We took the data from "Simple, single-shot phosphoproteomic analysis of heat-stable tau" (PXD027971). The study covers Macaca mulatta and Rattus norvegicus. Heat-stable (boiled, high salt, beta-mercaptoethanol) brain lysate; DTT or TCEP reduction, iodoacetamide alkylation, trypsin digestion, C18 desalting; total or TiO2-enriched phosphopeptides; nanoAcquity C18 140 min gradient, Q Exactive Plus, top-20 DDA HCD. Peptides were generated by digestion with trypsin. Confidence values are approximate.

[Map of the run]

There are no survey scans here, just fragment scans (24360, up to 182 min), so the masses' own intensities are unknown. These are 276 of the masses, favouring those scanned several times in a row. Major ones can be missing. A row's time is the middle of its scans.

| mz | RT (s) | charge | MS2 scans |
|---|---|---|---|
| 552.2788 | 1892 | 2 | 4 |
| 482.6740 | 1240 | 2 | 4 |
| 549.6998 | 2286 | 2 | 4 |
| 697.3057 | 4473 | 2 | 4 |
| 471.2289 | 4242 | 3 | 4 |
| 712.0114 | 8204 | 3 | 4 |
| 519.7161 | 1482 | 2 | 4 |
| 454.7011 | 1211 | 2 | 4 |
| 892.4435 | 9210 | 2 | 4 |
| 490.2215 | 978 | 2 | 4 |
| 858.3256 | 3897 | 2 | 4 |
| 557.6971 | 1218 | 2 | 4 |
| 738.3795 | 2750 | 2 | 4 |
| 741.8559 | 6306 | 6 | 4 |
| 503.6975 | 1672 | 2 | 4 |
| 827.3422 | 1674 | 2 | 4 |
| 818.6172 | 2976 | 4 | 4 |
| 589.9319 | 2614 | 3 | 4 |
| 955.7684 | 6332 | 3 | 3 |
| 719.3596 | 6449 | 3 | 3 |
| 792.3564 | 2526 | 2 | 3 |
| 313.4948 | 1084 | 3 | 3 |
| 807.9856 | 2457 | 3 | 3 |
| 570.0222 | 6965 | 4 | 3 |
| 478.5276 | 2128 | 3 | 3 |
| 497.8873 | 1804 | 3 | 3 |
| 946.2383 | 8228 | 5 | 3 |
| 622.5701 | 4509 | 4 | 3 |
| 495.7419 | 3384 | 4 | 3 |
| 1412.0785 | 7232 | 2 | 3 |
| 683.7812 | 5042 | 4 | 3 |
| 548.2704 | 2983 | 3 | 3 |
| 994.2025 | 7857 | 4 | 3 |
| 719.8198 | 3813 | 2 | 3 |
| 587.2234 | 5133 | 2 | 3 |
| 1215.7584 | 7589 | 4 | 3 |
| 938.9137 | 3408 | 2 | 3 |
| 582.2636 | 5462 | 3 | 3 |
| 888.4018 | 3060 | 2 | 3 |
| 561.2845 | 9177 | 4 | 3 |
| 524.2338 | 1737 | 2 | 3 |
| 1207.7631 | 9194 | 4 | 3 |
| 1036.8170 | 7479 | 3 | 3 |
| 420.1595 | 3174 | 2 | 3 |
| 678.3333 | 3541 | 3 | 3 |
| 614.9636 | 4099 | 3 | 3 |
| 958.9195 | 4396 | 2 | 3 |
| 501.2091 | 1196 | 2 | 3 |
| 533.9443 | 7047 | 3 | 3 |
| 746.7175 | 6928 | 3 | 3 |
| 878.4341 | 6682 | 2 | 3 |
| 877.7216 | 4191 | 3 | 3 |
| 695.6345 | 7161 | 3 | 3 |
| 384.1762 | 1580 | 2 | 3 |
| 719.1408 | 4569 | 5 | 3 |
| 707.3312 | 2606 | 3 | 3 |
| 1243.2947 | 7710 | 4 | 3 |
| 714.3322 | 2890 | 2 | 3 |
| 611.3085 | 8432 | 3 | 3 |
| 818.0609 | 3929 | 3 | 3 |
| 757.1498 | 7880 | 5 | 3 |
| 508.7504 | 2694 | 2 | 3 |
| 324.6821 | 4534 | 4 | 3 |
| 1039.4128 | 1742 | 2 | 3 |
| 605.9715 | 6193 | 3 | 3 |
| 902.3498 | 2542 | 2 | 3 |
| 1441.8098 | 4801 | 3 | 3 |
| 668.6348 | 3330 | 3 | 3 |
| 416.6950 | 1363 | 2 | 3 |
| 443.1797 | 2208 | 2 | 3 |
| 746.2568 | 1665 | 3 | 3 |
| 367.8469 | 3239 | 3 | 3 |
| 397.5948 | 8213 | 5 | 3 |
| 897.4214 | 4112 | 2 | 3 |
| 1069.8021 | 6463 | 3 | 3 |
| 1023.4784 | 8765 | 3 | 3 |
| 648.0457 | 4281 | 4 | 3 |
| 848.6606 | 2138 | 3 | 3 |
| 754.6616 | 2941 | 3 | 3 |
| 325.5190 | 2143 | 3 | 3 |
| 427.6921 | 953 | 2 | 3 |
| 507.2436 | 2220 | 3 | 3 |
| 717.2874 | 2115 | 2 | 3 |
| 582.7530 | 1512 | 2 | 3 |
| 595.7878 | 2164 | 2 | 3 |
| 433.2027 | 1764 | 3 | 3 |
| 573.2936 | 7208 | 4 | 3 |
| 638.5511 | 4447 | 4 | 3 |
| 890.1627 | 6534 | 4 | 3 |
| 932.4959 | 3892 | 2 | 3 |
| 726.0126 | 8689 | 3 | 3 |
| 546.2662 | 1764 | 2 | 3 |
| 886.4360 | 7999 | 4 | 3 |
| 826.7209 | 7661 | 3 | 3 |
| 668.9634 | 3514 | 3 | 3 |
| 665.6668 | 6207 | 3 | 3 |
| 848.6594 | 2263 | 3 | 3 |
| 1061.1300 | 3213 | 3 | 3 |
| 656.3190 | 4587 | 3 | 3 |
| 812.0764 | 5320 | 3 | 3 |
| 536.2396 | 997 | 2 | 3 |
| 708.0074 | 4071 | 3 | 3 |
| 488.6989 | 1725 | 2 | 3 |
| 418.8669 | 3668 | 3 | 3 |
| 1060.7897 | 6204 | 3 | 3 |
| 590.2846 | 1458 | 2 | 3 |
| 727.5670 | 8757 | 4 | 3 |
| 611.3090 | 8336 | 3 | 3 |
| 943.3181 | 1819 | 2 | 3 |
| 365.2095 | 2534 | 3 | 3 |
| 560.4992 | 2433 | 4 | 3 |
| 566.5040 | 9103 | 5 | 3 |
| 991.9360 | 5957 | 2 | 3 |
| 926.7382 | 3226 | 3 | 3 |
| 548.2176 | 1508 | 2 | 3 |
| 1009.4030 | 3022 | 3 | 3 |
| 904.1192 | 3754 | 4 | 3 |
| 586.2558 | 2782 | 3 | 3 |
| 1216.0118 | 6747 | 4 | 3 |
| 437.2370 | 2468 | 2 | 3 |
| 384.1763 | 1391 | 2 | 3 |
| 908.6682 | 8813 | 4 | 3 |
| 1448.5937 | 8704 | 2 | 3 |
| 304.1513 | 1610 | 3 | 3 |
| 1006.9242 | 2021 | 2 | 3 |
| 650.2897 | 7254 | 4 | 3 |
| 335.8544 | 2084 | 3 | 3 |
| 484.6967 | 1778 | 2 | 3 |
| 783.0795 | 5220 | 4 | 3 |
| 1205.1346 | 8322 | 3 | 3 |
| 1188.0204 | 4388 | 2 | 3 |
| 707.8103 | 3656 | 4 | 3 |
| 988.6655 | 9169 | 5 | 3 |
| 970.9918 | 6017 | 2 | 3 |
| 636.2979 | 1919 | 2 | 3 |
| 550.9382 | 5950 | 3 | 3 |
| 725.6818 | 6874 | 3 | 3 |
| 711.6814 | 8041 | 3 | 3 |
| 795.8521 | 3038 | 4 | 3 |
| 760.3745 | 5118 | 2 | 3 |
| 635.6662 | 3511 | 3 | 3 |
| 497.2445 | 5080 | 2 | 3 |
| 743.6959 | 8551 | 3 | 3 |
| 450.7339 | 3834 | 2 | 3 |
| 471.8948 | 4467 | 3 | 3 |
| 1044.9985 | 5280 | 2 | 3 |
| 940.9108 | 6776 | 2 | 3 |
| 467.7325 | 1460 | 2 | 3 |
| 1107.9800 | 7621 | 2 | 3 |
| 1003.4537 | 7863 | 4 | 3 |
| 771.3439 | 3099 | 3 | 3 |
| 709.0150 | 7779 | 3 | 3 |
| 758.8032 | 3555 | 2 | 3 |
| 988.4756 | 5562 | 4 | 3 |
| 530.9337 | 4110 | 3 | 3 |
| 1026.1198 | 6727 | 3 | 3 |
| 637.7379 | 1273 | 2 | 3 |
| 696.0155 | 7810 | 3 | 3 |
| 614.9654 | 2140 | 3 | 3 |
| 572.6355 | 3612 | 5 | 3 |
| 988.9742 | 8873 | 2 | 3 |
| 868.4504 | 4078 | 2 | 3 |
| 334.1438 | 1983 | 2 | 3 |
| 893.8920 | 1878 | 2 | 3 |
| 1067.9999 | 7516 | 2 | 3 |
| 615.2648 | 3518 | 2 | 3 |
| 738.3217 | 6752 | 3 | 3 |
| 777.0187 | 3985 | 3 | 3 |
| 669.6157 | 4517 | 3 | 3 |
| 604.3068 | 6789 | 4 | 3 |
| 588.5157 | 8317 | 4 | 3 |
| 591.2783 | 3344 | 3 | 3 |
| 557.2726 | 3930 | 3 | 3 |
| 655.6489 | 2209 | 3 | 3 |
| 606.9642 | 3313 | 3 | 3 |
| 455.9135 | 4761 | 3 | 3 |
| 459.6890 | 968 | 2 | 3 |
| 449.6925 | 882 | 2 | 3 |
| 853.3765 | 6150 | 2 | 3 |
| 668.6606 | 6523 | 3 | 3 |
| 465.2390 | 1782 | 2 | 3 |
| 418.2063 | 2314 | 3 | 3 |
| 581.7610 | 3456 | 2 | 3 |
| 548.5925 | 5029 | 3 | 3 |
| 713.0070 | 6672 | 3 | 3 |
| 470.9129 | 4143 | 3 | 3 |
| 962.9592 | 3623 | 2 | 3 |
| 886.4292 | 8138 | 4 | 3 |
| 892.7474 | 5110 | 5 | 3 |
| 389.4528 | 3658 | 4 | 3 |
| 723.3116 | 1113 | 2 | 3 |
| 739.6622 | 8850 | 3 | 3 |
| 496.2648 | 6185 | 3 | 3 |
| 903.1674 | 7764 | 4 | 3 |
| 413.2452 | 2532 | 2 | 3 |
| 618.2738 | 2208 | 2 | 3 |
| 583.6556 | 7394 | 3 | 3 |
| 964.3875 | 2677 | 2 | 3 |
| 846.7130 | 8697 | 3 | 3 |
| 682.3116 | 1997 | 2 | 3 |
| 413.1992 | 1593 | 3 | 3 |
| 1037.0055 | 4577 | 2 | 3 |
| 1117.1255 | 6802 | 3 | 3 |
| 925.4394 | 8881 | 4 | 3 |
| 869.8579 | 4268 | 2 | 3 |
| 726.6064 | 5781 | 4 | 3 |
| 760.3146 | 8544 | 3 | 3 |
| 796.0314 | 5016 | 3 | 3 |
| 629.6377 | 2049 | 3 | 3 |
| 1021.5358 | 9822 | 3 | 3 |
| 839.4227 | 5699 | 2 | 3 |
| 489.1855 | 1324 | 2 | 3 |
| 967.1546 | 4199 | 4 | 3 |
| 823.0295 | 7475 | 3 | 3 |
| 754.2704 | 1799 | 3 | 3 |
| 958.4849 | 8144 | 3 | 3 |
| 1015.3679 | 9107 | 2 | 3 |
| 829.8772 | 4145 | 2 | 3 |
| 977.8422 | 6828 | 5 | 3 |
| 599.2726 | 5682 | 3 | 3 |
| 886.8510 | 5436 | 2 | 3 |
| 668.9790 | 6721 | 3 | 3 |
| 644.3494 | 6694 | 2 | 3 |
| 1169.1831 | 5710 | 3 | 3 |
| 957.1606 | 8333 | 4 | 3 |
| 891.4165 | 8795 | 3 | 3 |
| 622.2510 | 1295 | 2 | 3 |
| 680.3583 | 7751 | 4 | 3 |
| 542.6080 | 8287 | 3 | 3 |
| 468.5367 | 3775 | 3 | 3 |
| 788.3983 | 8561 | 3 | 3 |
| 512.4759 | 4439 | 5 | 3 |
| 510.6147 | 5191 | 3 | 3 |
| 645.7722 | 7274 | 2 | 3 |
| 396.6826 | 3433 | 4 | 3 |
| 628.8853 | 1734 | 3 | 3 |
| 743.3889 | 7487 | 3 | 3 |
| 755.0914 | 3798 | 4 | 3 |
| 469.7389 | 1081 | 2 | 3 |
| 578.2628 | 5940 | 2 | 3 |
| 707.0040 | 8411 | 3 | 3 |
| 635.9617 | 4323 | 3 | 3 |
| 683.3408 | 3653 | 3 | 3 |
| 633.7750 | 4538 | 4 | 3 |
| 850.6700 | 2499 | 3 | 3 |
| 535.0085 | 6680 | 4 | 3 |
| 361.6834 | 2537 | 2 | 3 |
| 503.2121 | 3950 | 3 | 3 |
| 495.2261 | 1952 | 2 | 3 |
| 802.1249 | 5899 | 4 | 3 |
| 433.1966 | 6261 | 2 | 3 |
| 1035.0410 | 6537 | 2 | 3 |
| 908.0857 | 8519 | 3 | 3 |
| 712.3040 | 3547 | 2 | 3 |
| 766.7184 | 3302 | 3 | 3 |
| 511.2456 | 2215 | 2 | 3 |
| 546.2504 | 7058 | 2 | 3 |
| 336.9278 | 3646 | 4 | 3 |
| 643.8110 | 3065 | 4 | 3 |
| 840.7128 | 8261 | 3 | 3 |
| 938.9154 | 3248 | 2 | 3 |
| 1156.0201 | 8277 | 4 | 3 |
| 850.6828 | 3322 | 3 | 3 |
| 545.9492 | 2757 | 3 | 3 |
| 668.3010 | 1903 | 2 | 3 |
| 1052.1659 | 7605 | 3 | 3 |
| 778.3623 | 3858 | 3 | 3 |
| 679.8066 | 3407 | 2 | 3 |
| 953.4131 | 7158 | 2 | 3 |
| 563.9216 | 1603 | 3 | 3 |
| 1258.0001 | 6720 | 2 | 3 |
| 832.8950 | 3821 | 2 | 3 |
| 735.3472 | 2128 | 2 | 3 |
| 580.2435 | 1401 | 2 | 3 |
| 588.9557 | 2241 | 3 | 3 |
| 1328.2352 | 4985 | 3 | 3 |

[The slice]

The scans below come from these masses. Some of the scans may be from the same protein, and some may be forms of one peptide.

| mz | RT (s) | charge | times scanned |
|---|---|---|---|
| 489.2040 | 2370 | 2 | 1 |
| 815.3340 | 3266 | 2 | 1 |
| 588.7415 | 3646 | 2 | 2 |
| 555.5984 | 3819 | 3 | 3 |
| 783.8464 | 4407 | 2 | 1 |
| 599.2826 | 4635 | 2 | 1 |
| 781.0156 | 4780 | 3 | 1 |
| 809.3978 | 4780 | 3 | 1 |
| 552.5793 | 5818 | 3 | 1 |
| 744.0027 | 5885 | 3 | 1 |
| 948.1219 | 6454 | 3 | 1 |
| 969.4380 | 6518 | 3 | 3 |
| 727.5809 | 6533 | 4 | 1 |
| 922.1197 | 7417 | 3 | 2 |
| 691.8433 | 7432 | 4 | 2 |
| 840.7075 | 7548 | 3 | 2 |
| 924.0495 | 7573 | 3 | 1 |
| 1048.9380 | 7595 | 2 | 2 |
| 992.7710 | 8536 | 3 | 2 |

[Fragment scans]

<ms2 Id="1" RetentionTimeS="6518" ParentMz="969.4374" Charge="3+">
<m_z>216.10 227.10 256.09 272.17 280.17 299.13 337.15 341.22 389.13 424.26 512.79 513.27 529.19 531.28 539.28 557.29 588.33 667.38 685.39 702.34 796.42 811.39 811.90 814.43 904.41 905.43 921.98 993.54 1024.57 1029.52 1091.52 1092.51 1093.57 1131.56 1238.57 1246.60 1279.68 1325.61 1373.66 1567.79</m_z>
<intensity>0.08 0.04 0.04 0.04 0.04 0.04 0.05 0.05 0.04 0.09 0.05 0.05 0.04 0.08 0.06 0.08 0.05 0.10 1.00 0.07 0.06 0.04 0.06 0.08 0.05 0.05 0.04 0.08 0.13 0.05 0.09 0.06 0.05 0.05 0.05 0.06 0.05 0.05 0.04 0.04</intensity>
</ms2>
Annotated peaks:
588.33 y5
685.39 y6 +P
814.43 y7 +E
1024.57 y9 +PL
512.79 y9 2+
216.10 b3 +SAG
667.38 y6-H2O
796.42 y7-H2O
1279.68 y12-H3PO4
1029.52 y19-H3PO4 2+
1131.56 y21-H3PO4 2+
1246.60 y23-H3PO4 2+
1325.61 y25-H3PO4 2+
299.13 b4-H2O
529.19 b6-H2O
227.10 int(EP)
389.13 int(GTDD)
424.26 int(PPTK)
539.28 int(PPTKD)
Plausible peptides:
- SAGTDDGFTDFKTADSVS(ph)PLEPPTKDK: 0.85

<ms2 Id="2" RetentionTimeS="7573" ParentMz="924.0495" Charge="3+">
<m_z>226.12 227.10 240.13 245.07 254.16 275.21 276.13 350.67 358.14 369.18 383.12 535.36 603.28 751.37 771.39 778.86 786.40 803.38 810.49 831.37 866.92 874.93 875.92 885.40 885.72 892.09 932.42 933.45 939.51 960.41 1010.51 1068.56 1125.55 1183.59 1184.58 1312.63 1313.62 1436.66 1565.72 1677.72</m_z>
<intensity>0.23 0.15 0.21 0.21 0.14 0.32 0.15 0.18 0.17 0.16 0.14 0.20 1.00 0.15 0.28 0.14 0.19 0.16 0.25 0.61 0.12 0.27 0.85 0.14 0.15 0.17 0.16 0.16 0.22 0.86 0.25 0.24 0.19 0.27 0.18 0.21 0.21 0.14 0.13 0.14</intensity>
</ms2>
Annotated peaks:
275.21 y2 +KK
535.36 y4 +FI
810.49 y6 +FQ
939.51 y7 +E
1068.56 y8 +E
1183.59 y9 +D
1312.63 y10 +E
778.86 y12 2+ +DE
254.16 b2 +RP
369.18 b3 +D
603.28 b5 +YA
350.67 b6 2+ +P
831.37 b7 +M
960.41 b8 +E
803.38 a7
932.42 a8
245.07 int(DE)
276.13 int(FQ)
358.14 int(PME)
Plausible peptides:
- RPDYAPMESS(ph)DEEDEEFQFIKK: 0.65
- RPDYAPMES(ph)SDEEDEEFQFIKK: 0.25
The fragments leave the site open.

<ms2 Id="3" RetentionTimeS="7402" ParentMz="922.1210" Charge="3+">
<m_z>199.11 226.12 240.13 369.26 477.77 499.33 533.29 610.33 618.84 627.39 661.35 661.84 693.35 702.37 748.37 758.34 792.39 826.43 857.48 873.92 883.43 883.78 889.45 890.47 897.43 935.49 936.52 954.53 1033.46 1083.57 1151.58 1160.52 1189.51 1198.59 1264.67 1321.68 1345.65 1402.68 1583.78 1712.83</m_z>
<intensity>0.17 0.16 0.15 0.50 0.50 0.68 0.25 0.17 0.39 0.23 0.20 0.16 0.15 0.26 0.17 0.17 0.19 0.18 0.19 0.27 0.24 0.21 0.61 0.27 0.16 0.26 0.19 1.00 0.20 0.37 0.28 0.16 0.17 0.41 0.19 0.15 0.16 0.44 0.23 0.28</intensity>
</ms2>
Annotated peaks:
499.33 y4
627.39 y5 +Q
857.48 y7 +TE
954.53 y8 +P
477.77 y8 2+
1083.57 y9 +E
1198.59 y10 +D
1345.65 y11 +F
1402.68 y12 +G
369.26 b3 +VLR
935.49 b10
936.52 y8-H2O
533.29 y9-H2O 2+
693.35 y12-NH3 2+
1151.58 b12-H3PO4
1264.67 b13-H3PO4
1321.68 b14-H3PO4
661.35 b14-H3PO4 2+
1583.78 b16-H3PO4
792.39 b16-H3PO4 2+
1712.83 b17-H3PO4
889.45 precursor-H3PO4 3+
199.11 int(PT)
226.12 int(QP)
Plausible peptides:
- VLRPPGGGSNFS(ph)LGFDEPTEQPVRK: 0.75
- VLRPPGGGS(ph)NFSLGFDEPTEQPVRK: 0.10
The fragments leave the site open.

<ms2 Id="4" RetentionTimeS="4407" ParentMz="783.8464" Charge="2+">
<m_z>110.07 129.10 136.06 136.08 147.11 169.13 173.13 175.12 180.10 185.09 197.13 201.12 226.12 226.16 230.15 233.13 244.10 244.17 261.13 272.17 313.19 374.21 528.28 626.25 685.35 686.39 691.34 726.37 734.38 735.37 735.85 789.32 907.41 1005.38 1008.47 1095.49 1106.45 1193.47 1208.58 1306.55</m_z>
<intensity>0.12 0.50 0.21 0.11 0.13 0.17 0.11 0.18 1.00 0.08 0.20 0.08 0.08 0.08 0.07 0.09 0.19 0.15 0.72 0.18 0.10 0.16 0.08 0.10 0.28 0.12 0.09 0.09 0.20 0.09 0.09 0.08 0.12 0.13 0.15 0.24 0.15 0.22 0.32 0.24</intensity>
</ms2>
Annotated peaks:
147.11 y1 +K
244.17 y2 +P
626.25 y5 +SQS(ph)
789.32 y6 +Y
1106.45 y9 +TSE
1193.47 y10 +S
1306.55 y11 +L
261.13 b2 +LM(ox)
374.21 b3 +L
129.10 y1-H2O
226.16 y2-H2O
313.19 y3-H3PO4
528.28 y5-H3PO4
691.34 y6-H3PO4
907.41 y8-H3PO4
1008.47 y9-H3PO4
1095.49 y10-H3PO4
1208.58 y11-H3PO4
197.13 b2-CH4SO
233.13 a2
173.13 int(LS-CO)
201.12 int(LS)
136.08 imm Y
Plausible peptides:
- LM(ox)LSTSEYSQS(ph)PK: 0.85

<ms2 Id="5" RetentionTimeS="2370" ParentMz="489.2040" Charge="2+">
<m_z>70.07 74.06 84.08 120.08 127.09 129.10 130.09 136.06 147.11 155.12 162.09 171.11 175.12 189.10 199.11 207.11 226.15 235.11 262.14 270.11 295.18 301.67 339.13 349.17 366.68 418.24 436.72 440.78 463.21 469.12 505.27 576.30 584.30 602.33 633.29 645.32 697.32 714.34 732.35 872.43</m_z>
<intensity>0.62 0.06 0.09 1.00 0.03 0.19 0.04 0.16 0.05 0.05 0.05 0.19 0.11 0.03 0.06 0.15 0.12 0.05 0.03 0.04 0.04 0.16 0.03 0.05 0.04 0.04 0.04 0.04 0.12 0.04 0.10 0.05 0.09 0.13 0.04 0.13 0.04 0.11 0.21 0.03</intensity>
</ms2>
Annotated peaks:
147.11 y1 +K
262.14 y2 +D
349.17 y3 +S
463.21 y4 +N
576.30 y5 +I
235.11 b2 +FS
129.10 y1-H2O
130.09 y1-NH3
645.32 y6-H3PO4
732.35 y7-H3PO4
366.68 y7-H3PO4 2+
207.11 a2
84.08 imm K-NH3
120.08 imm F
Plausible peptides:
- FSS(ph)INSDK: 0.99

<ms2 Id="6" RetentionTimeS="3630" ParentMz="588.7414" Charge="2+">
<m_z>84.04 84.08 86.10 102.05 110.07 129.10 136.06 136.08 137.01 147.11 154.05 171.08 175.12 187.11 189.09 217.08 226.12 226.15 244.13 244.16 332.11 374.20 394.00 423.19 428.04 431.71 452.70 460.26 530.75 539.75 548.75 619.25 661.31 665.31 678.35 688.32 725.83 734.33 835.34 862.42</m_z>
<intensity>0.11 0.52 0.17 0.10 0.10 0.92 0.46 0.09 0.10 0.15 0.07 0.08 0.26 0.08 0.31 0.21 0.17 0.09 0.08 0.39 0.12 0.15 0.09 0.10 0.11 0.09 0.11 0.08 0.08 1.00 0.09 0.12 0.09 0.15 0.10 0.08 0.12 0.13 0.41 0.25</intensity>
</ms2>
Annotated peaks:
147.11 y1 +K
244.16 y2 +P
423.19 y6 2+
217.08 b2 +SE
332.11 b3 +D
619.25 b5 +MR
129.10 y1-H2O
226.15 y2-H2O
460.26 y4-H3PO4
374.20 y6-H3PO4 2+
862.42 y7-H3PO4
431.71 y7-H3PO4 2+
835.34 b7-H3PO4
189.09 a2
539.75 precursor-H3PO4 2+
84.04 imm E-H2O
84.08 imm K-NH3
102.05 imm E
Plausible peptides:
- SEDMRFS(ph)PK: 0.99

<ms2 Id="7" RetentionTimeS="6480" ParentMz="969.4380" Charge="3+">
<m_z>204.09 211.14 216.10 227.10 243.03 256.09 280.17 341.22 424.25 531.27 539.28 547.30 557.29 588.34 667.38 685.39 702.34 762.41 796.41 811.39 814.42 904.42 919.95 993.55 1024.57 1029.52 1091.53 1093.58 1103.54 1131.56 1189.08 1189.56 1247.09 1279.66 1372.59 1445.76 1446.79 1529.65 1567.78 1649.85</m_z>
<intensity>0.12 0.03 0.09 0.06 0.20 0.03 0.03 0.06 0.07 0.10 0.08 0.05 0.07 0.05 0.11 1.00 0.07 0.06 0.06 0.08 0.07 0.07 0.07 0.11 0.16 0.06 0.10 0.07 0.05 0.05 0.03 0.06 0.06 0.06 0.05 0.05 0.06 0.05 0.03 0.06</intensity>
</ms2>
The same precursor as scan 1. The peaks in common include that scan's b3, y5, y6, y7 and y9.
Annotated peaks:
588.34 y5
685.39 y6 +P
814.42 y7 +E
1024.57 y9 +PL
216.10 b3 +SAG
1529.65 b15
667.38 y6-H2O
796.41 y7-H2O
1093.58 y10-H3PO4
547.30 y10-H3PO4 2+
1029.52 y19-H3PO4 2+
1131.56 y21-H3PO4 2+
1189.08 y22-H3PO4 2+
211.14 int(PL)
227.10 int(EP)
424.25 int(PPTK)
539.28 int(PPTKD)
Plausible peptides:
- SAGTDDGFTDFKTADSVS(ph)PLEPPTKDK: 0.90

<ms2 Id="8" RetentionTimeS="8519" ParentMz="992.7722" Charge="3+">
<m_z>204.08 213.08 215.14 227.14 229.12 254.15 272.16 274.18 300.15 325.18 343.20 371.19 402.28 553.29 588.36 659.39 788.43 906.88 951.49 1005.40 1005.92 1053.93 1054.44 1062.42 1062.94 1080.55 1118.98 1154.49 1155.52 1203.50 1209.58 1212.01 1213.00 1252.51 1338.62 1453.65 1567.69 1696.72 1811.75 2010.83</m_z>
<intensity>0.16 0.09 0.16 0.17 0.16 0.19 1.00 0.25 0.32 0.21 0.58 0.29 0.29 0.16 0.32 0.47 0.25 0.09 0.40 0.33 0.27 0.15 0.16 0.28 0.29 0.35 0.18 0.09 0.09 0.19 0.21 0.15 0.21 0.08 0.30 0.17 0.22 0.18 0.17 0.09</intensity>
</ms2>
Annotated peaks:
274.18 y2 +VR
402.28 y3 +K
588.36 y4 +W
659.39 y5 +A
788.43 y6 +E
951.49 y7 +Y
1209.58 y9 +EE
1338.62 y10 +E
1453.65 y11 +D
1567.69 y12 +N
1696.72 y13 +E
1811.75 y14 +D
272.16 b3 +SLA
343.20 b4 +A
1062.42 y17-H3PO4 2+
1118.98 y18-H3PO4 2+
1154.49 y19-H3PO4 2+
1212.01 y20-H3PO4 2+
254.15 b3-H2O
325.18 b4-H2O
553.29 b6-H2O
229.12 int(LD)
300.15 int(ALD)
371.19 int(AALD)
Plausible peptides:
- SLAALDALNT(ph)DDENDEEEYEAWKVR: 0.90

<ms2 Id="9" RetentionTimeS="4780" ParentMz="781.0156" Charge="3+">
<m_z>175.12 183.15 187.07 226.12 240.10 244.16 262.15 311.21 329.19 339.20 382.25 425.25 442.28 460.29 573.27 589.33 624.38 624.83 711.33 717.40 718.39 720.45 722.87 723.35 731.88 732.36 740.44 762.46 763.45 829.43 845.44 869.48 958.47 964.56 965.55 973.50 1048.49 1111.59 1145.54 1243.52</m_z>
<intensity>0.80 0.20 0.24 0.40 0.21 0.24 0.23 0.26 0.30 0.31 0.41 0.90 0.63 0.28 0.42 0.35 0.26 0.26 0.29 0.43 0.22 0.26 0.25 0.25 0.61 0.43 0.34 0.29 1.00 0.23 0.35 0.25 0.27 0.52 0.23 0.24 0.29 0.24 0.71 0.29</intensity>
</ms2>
Annotated peaks: nothing assigned
Plausible peptides: not identified

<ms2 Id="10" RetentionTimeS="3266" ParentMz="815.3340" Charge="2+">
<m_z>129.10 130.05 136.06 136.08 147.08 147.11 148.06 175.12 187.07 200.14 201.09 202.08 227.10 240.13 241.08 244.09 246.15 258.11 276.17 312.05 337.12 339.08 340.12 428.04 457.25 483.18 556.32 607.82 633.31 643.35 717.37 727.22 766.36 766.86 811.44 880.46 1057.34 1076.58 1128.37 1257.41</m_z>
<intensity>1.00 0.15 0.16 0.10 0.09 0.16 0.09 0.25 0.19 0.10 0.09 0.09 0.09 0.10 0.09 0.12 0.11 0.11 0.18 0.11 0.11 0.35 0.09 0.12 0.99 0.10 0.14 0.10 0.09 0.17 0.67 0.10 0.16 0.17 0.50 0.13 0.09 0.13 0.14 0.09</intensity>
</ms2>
Annotated peaks:
175.12 y1 +R
457.25 y4 +PGQ
556.32 y5 +V
643.35 y6 +S
811.44 y8 +PA
202.08 b2 +NS
880.46 y9-H3PO4
1076.58 y11-H3PO4
Plausible peptides:
- NSSS(ph)PVS(ph)PASVPGQR: 0.80
- NSS(ph)SPVS(ph)PASVPGQR: 0.15
The fragments leave the site open.

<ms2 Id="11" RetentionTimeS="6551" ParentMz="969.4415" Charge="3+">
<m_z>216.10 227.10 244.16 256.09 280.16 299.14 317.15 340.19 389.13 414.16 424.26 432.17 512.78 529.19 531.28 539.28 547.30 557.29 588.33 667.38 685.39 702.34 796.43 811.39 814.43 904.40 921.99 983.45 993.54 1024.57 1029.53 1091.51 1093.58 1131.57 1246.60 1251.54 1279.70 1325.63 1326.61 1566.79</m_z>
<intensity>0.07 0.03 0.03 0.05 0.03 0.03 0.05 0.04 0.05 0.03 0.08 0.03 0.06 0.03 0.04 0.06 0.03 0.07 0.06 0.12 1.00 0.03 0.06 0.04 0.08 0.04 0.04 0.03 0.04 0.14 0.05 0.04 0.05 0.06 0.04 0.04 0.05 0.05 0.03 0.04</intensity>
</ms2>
Same precursor as scan 7. Shared peaks include scan 7's b3, y5, y6, y7 and y9.
Annotated peaks:
588.33 y5
685.39 y6 +P
814.43 y7 +E
1024.57 y9 +PL
512.78 y9 2+
216.10 b3 +SAG
317.15 b4 +T
432.17 b5 +D
667.38 y6-H2O
796.43 y7-H2O
1093.58 y10-H3PO4
547.30 y10-H3PO4 2+
1279.70 y12-H3PO4
1566.79 y15-H3PO4
1029.53 y19-H3PO4 2+
1131.57 y21-H3PO4 2+
1246.60 y23-H3PO4 2+
1325.63 y25-H3PO4 2+
299.14 b4-H2O
414.16 b5-H2O
529.19 b6-H2O
227.10 int(EP)
340.19 int(PLE)
389.13 int(GTDD)
424.26 int(PPTK)
539.28 int(PPTKD)
Plausible peptides:
- SAGTDDGFTDFKTADSVS(ph)PLEPPTKDK: 0.98

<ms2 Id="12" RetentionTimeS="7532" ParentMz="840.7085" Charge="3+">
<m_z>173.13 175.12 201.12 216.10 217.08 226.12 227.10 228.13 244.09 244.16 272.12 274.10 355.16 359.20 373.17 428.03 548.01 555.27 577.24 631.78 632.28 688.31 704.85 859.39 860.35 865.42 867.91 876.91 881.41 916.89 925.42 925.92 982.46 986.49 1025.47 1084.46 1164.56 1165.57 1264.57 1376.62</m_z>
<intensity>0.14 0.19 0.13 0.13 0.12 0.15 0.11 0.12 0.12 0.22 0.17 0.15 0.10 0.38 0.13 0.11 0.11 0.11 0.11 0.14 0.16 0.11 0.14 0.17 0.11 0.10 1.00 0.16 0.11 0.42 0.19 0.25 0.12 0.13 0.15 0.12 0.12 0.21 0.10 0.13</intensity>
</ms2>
Annotated peaks:
175.12 y1 +R
359.20 y3 +PS
916.89 y16 2+
272.12 b3 +VGD
373.17 b4 +T
688.31 b7 +SLD
704.85 y13-H3PO4 2+
867.91 y16-H3PO4 2+
925.42 y17-H3PO4 2+
1025.47 y19-H3PO4 2+
355.16 b4-H2O
555.27 b6-H2O
173.13 int(SL-CO)
201.12 int(SL)
217.08 int(DT)
274.10 int(GDT)
925.92 y17-H3PO4 2+ 13C
Plausible peptides:
- VGDTSLDPNDFDFTVTGRGS(ph)PSR: 0.75
- VGDTSLDPNDFDFTVT(ph)GRGSPSR: 0.05
- VGDTSLDPNDFDFT(ph)VTGRGSPSR: 0.05
The fragments leave the site open.

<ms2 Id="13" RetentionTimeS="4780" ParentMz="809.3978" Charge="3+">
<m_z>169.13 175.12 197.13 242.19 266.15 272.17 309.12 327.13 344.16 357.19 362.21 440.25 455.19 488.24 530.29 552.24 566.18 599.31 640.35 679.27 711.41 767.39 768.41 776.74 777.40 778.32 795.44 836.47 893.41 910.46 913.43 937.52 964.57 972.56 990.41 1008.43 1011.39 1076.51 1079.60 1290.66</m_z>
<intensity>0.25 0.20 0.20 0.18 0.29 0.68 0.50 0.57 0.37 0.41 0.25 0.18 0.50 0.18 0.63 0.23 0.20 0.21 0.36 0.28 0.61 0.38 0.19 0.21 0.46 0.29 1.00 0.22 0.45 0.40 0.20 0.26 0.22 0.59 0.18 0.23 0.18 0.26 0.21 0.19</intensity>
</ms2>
Annotated peaks:
362.21 y3 +SQK
530.29 y5 +PA
893.41 y8 +PVS(ph)
1008.43 y9 +D
327.13 b3 +(pyro)-QSQ
455.19 b4 +Q
552.24 b5 +P
1290.66 b12
767.39 b14 2+ +KD
1076.51 b20 2+
599.31 y6-H3PO4
679.27 y6-H2O
795.44 y8-H3PO4
910.46 y9-H3PO4
937.52 y18-H3PO4 2+
309.12 b3-H2O
776.74 precursor-H3PO4 3+
169.13 int(PV-CO)
197.13 int(PV)
344.16 int(SQQ)
357.19 int(PMK)
440.25 int(PVKD)
640.35 int(PMKPVS)
Plausible peptides:
- (pyro)-QSQQPMKPVSPVKDPVS(ph)PASQK: 0.90

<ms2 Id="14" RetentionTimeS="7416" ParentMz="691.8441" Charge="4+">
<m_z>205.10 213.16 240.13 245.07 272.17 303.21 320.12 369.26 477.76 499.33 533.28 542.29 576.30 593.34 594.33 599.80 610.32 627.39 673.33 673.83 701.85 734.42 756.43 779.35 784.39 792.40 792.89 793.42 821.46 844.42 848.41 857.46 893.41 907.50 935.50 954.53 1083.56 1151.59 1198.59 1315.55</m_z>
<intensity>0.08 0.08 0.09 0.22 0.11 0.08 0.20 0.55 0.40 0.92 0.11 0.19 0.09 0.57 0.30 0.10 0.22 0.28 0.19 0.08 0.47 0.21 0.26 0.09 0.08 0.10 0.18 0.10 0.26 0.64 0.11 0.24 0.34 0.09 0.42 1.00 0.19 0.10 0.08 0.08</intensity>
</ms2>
Annotated peaks:
303.21 y2 +RK
499.33 y4 +PV
627.39 y5 +Q
756.43 y6 +E
954.53 y8 +PT
477.76 y8 2+
1083.56 y9 +E
542.29 y9 2+
1198.59 y10 +D
599.80 y10 2+
673.33 y11 2+ +F
701.85 y12 2+ +G
213.16 b2 +VL
369.26 b3 +R
734.42 b8
821.46 b9 +S
935.50 b10 +N
533.28 y9-H2O 2+
792.89 y14-H3PO4 2+
1151.59 b12-H3PO4
576.30 b12-H3PO4 2+
792.40 b16-H3PO4 2+
907.50 a10
205.10 int(GF)
245.07 int(DE)
320.12 int(GFD)
Plausible peptides:
- VLRPPGGGSNFS(ph)LGFDEPTEQPVRK: 0.99

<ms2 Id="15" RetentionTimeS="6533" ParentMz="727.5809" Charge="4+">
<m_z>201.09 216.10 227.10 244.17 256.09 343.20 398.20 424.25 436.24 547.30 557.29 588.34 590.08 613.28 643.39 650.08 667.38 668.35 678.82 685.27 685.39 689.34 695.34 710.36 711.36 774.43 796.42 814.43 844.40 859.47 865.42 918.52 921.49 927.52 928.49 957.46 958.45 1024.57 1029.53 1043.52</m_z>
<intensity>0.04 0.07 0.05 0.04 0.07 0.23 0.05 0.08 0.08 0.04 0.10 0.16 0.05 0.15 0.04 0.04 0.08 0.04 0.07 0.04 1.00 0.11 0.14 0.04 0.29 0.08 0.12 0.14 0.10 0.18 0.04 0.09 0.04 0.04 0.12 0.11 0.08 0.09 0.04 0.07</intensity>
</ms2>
Annotated peaks:
588.34 y5
685.39 y6 +P
343.20 y6 2+
814.43 y7 +E
927.52 y8 +L
1024.57 y9 +P
689.34 y12 2+ +SVS(ph)
216.10 b3 +SAG
667.38 y6-H2O
668.35 y6-NH3
796.42 y7-H2O
547.30 y10-H3PO4 2+
921.49 y17-H3PO4 2+
1029.53 y19-H3PO4 2+
227.10 int(EP)
424.25 int(PPTK)
Plausible peptides:
- SAGTDDGFTDFKTADSVS(ph)PLEPPTKDK as its M+1 isotope: 0.85

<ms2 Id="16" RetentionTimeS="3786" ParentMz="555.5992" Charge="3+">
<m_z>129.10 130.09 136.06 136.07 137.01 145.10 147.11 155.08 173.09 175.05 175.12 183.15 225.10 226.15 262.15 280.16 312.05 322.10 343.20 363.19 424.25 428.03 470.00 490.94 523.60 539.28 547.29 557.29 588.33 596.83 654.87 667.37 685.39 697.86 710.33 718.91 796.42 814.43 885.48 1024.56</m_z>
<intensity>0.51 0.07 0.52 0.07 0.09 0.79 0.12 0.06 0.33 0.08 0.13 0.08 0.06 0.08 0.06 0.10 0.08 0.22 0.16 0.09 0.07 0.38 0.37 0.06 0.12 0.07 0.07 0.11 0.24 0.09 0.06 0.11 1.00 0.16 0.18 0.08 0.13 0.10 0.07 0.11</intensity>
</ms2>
Against scan 1, this peptide measures about 1241.51 Da lighter. Recurring here: scan 1's y5, y6, y7 and y9.
Annotated peaks:
147.11 y1 +K
588.33 y5
685.39 y6 +P
343.20 y6 2+
814.43 y7 +E
1024.56 y9 +PL
173.09 b2 +TA
129.10 y1-H2O
130.09 y1-NH3
667.37 y6-H2O
796.42 y7-H2O
547.29 y10-H3PO4 2+
596.83 y11-H3PO4 2+
697.86 y13-H3PO4 2+
155.08 b2-H2O
145.10 a2
424.25 int(PPTK)
539.28 int(PPTKD)
Plausible peptides:
- TADSVS(ph)PLEPPTKDK: 0.98

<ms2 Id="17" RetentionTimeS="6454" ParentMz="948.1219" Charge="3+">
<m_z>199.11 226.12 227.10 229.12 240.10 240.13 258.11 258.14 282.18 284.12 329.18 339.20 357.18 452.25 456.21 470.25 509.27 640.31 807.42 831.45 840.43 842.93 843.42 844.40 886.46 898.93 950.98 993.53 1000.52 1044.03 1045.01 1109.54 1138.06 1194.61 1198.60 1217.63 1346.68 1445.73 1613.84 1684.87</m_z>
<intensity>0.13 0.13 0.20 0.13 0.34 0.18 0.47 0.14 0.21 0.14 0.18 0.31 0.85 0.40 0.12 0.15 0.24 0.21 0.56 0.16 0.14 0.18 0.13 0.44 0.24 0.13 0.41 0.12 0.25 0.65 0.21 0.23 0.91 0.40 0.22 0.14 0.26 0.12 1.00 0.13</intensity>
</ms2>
Annotated peaks:
831.45 y7
1217.63 y10 +EEK
1346.68 y11 +E
1445.73 y12 +V
1613.84 y14 +PA
807.42 y14 2+
1684.87 y15 +A
842.93 y15 2+
886.46 y16 2+ +S
950.98 y17 2+ +E
1000.52 y18 2+ +V
1044.03 y19 2+ +S
1109.54 y20 2+ +M
1138.06 y21 2+ +G
1194.61 y22 2+ +L
258.14 y2-NH3
258.11 b3-H3PO4
357.18 b4-H3PO4
229.12 int(VE)
240.13 int(APA)
339.20 int(APAV)
Plausible peptides:
- TS(ph)SVLGMSVESAPAVEEEKGEELKQK: 0.40
- TSS(ph)VLGMSVESAPAVEEEKGEELKQK: 0.30
- T(ph)SSVLGMSVESAPAVEEEKGEELKQK: 0.30
The fragments leave the site open.

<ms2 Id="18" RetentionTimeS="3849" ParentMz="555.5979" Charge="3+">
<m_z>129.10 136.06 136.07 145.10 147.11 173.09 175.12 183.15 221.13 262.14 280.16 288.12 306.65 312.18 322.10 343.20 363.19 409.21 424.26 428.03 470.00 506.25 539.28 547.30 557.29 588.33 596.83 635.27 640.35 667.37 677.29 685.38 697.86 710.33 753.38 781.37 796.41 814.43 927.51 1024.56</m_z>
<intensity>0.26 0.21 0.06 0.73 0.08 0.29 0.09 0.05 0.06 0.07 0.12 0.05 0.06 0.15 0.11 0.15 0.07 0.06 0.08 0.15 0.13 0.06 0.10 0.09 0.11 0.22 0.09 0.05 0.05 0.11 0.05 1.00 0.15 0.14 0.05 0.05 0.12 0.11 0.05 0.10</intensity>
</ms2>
The same precursor as scan 16. Recurring here: that scan's b2, y1, y5, y6, y6 2+, y7 and y9.
Annotated peaks:
147.11 y1 +K
262.14 y2 +D
588.33 y5 +PTK
685.38 y6 +P
343.20 y6 2+
814.43 y7 +E
927.51 y8 +L
1024.56 y9 +P
173.09 b2 +TA
288.12 b3 +D
129.10 y1-H2O
667.37 y6-H2O
796.41 y7-H2O
547.30 y10-H3PO4 2+
596.83 y11-H3PO4 2+
640.35 y12-H3PO4 2+
697.86 y13-H3PO4 2+
753.38 b8-H3PO4
145.10 a2
539.28 int(PPTKD)
Plausible peptides:
- TADSVS(ph)PLEPPTKDK: 0.99

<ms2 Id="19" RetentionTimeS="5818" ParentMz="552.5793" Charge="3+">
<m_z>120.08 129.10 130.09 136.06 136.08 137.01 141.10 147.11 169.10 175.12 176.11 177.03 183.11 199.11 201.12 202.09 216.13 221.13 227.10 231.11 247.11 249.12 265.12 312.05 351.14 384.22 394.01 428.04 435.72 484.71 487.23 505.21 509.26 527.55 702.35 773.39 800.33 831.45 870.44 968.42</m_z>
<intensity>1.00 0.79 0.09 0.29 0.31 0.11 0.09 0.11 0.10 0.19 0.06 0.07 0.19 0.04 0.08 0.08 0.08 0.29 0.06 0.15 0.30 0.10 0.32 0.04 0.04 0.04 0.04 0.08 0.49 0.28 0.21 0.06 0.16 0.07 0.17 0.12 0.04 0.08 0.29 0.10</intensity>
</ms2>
Annotated peaks:
175.12 y1 +R
800.33 y6
968.42 y8 +PA
484.71 y8 2+
487.23 y4-H3PO4
702.35 y6-H3PO4
773.39 y7-H3PO4
870.44 y8-H3PO4
435.72 y8-H3PO4 2+
509.26 y9-H3PO4 2+
265.12 a2
141.10 int(PA-CO)
169.10 int(PA)
216.13 int(SK)
221.13 int(FT-CO)
231.11 int(FT-H2O)
249.12 int(FT)
384.22 int(PASK)
120.08 imm F
136.08 imm Y
Plausible peptides:
- EYFTFPASKS(ph)QDR: 0.85

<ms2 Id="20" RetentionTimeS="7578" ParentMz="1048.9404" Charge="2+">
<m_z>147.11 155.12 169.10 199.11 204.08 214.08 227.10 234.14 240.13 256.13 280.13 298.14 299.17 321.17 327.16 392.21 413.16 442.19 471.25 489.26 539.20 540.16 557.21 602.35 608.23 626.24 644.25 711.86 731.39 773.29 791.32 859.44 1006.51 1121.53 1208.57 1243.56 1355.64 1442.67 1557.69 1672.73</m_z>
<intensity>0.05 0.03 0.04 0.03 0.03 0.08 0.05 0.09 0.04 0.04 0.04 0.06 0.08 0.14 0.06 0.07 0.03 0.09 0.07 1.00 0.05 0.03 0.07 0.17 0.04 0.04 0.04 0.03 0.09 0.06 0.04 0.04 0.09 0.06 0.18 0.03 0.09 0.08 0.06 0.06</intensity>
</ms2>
Annotated peaks:
147.11 y1 +K
234.14 y2 +S
321.17 y3 +S
392.21 y4 +A
489.26 y5 +P
602.35 y6 +L
731.39 y7 +E
859.44 y8 +Q
1006.51 y9 +F
1121.53 y10 +D
1208.57 y11 +S
1355.64 y12 +F
1442.67 y13 +S
1557.69 y14 +D
1672.73 y15 +D
540.16 b5
471.25 y5-H2O
214.08 b3-H3PO4
327.16 b4-H3PO4
442.19 b5-H3PO4
557.21 b6-H3PO4
644.25 b7-H3PO4
791.32 b8-H3PO4
169.10 int(PA)
256.13 int(PAS)
Plausible peptides:
- SGS(ph)LDDSFSDFQELPASSK: 0.70
- S(ph)GSLDDSFSDFQELPASSK: 0.25
The fragments leave the site open.

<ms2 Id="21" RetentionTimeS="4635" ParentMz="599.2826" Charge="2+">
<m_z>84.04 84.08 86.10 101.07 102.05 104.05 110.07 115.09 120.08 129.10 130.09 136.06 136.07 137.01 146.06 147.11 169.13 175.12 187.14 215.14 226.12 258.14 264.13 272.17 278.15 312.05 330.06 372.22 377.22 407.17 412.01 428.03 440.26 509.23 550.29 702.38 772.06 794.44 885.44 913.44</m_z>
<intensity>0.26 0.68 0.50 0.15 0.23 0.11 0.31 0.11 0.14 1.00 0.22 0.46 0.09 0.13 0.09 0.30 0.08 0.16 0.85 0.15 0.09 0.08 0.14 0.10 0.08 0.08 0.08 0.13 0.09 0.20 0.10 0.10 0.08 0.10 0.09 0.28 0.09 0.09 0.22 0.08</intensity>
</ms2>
Annotated peaks:
147.11 y1 +K
278.15 y2 +M
377.22 y3 +V
702.38 y6 +PEV
215.14 b2 +TI
129.10 y1-H2O
130.09 y1-NH3
885.44 y8-H3PO4
187.14 a2
550.29 precursor-H3PO4 2+
84.04 imm E-H2O
84.08 imm K-NH3
86.10 imm L/I
102.05 imm E
104.05 imm M
Plausible peptides:
- TIS(ph)NPEVVMK: 0.99

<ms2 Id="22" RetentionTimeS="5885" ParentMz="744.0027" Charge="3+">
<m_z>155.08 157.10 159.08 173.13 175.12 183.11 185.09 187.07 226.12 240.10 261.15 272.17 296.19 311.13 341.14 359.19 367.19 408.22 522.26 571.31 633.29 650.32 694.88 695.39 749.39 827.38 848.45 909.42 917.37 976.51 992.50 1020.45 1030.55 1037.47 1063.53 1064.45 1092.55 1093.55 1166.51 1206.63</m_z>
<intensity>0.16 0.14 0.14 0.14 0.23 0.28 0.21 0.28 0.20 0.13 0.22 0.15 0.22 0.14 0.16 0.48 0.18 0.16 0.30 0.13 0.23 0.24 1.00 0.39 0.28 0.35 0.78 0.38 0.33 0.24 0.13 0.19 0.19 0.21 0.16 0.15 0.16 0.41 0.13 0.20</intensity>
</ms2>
Annotated peaks:
848.45 y7
976.51 y9 +GA
1063.53 y10 +S
367.19 y6-H2O 2+
827.38 b8-H3PO4
Plausible peptides:
- S(ph)KSQDADLPGSSGAPENLTFK as its M+1 isotope: 0.45
- SKS(ph)QDADLPGSSGAPENLTFK as its M+1 isotope: 0.10
- AT(ph)EEGSGSFTQSRSSHRVAR: 0.05

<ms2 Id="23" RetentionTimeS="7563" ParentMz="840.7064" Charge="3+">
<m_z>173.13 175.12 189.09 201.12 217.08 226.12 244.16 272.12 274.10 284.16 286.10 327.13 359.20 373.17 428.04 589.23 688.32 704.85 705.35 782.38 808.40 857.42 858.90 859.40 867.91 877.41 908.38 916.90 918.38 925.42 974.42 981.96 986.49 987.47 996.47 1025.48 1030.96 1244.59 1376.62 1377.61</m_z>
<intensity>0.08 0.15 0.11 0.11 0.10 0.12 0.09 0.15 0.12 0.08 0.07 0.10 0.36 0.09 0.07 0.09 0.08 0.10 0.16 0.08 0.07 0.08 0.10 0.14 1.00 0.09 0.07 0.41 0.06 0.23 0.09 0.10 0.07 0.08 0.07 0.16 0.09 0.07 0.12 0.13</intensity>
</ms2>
Annotated peaks:
175.12 y1 +R
359.20 y3 +PS
996.47 y9
1244.59 y11 +FT
916.90 y16 2+
974.42 y17 2+ +D
1030.96 y18 2+ +L
272.12 b3 +VGD
373.17 b4 +T
688.32 b7 +SLD
704.85 y13-H3PO4 2+
867.91 y16-H3PO4 2+
908.38 y16-NH3 2+
925.42 y17-H3PO4 2+
981.96 y18-H3PO4 2+
1025.48 y19-H3PO4 2+
173.13 int(SL-CO)
189.09 int(TS)
201.12 int(SL)
217.08 int(DT)
274.10 int(GDT)
327.13 int(DPN)
589.23 int(PNDFD)
705.35 y13-H3PO4 2+ 13C
Plausible peptides:
- VGDTSLDPNDFDFTVTGRGS(ph)PSR: 0.80
- VGDTSLDPNDFDFTVT(ph)GRGSPSR: 0.05
The fragments leave the site open.

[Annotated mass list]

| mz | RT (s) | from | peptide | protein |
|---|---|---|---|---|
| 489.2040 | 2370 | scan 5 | FSS(ph)INSDK | SYNRG |
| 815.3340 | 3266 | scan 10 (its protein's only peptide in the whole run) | NSSS(ph)PVS(ph)PASVPGQR (site uncertain) | IRF2BPL (rests on one peptide) |
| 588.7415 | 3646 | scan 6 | SEDMRFS(ph)PK | TP53BP1 |
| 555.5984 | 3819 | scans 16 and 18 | TADSVS(ph)PLEPPTKDK | SYNRG |
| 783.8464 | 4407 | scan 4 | LM(ox)LSTSEYSQS(ph)PK | TP53BP1 |
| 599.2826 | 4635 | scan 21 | TIS(ph)NPEVVMK | AFDN |
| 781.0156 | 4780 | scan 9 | unknown | - |
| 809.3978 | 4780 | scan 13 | (pyro)-QSQQPMKPVSPVKDPVS(ph)PASQK | TP53BP1 |
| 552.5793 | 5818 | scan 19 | EYFTFPASKS(ph)QDR | AFDN |
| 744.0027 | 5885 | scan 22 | S(ph)KSQDADLPGSSGAPENLTFK as its M+1 isotope (only a guess) | AFDN, if the peptide is right |
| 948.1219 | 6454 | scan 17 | TS(ph)SVLGMSVESAPAVEEEKGEELKQK (site uncertain) | TP53BP1 |
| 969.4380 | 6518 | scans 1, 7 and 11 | SAGTDDGFTDFKTADSVS(ph)PLEPPTKDK | SYNRG |
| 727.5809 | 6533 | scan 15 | SAGTDDGFTDFKTADSVS(ph)PLEPPTKDK as its M+1 isotope | SYNRG |
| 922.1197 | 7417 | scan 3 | VLRPPGGGSNFS(ph)LGFDEPTEQPVRK (site uncertain) | HN1 |
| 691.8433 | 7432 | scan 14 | VLRPPGGGSNFS(ph)LGFDEPTEQPVRK | HN1 |
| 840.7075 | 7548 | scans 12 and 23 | VGDTSLDPNDFDFTVTGRGS(ph)PSR (site uncertain) | MECP2 |
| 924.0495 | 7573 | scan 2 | RPDYAPMESS(ph)DEEDEEFQFIKK (site uncertain) | MFAP1 |
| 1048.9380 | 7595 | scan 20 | SGS(ph)LDDSFSDFQELPASSK (site uncertain) | SYNRG |
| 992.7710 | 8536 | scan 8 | SLAALDALNT(ph)DDENDEEEYEAWKVR | MFAP1 |

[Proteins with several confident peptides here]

- Scans 1, 5, 7, 11, 15, 16, 18 and 20: 4 peptides of Synergin gamma (SYNRG, H9Z4W9). These scans cover residues 389-407, 485-511 and 706-713 of its 1236 residues.
- Scans 2 and 8: 2 peptides of Microfibril associated protein 1 (MFAP1, G7MX16). These scans cover residues 44-65 and 258-282 of its 439 residues.
- Scans 4, 6, 13 and 17: 4 peptides of TP53-binding protein 1 (TP53BP1, H9EW55). These scans cover residues 122-147, 264-272, 520-532 and 1090-1111 of its 1977 residues.
- Scans 19 and 21: 2 peptides of Afadin (AFDN, F7HG05). These scans cover residues 215-224 and 1222-1234 of its 1892 residues. Scan 22 may belong here too.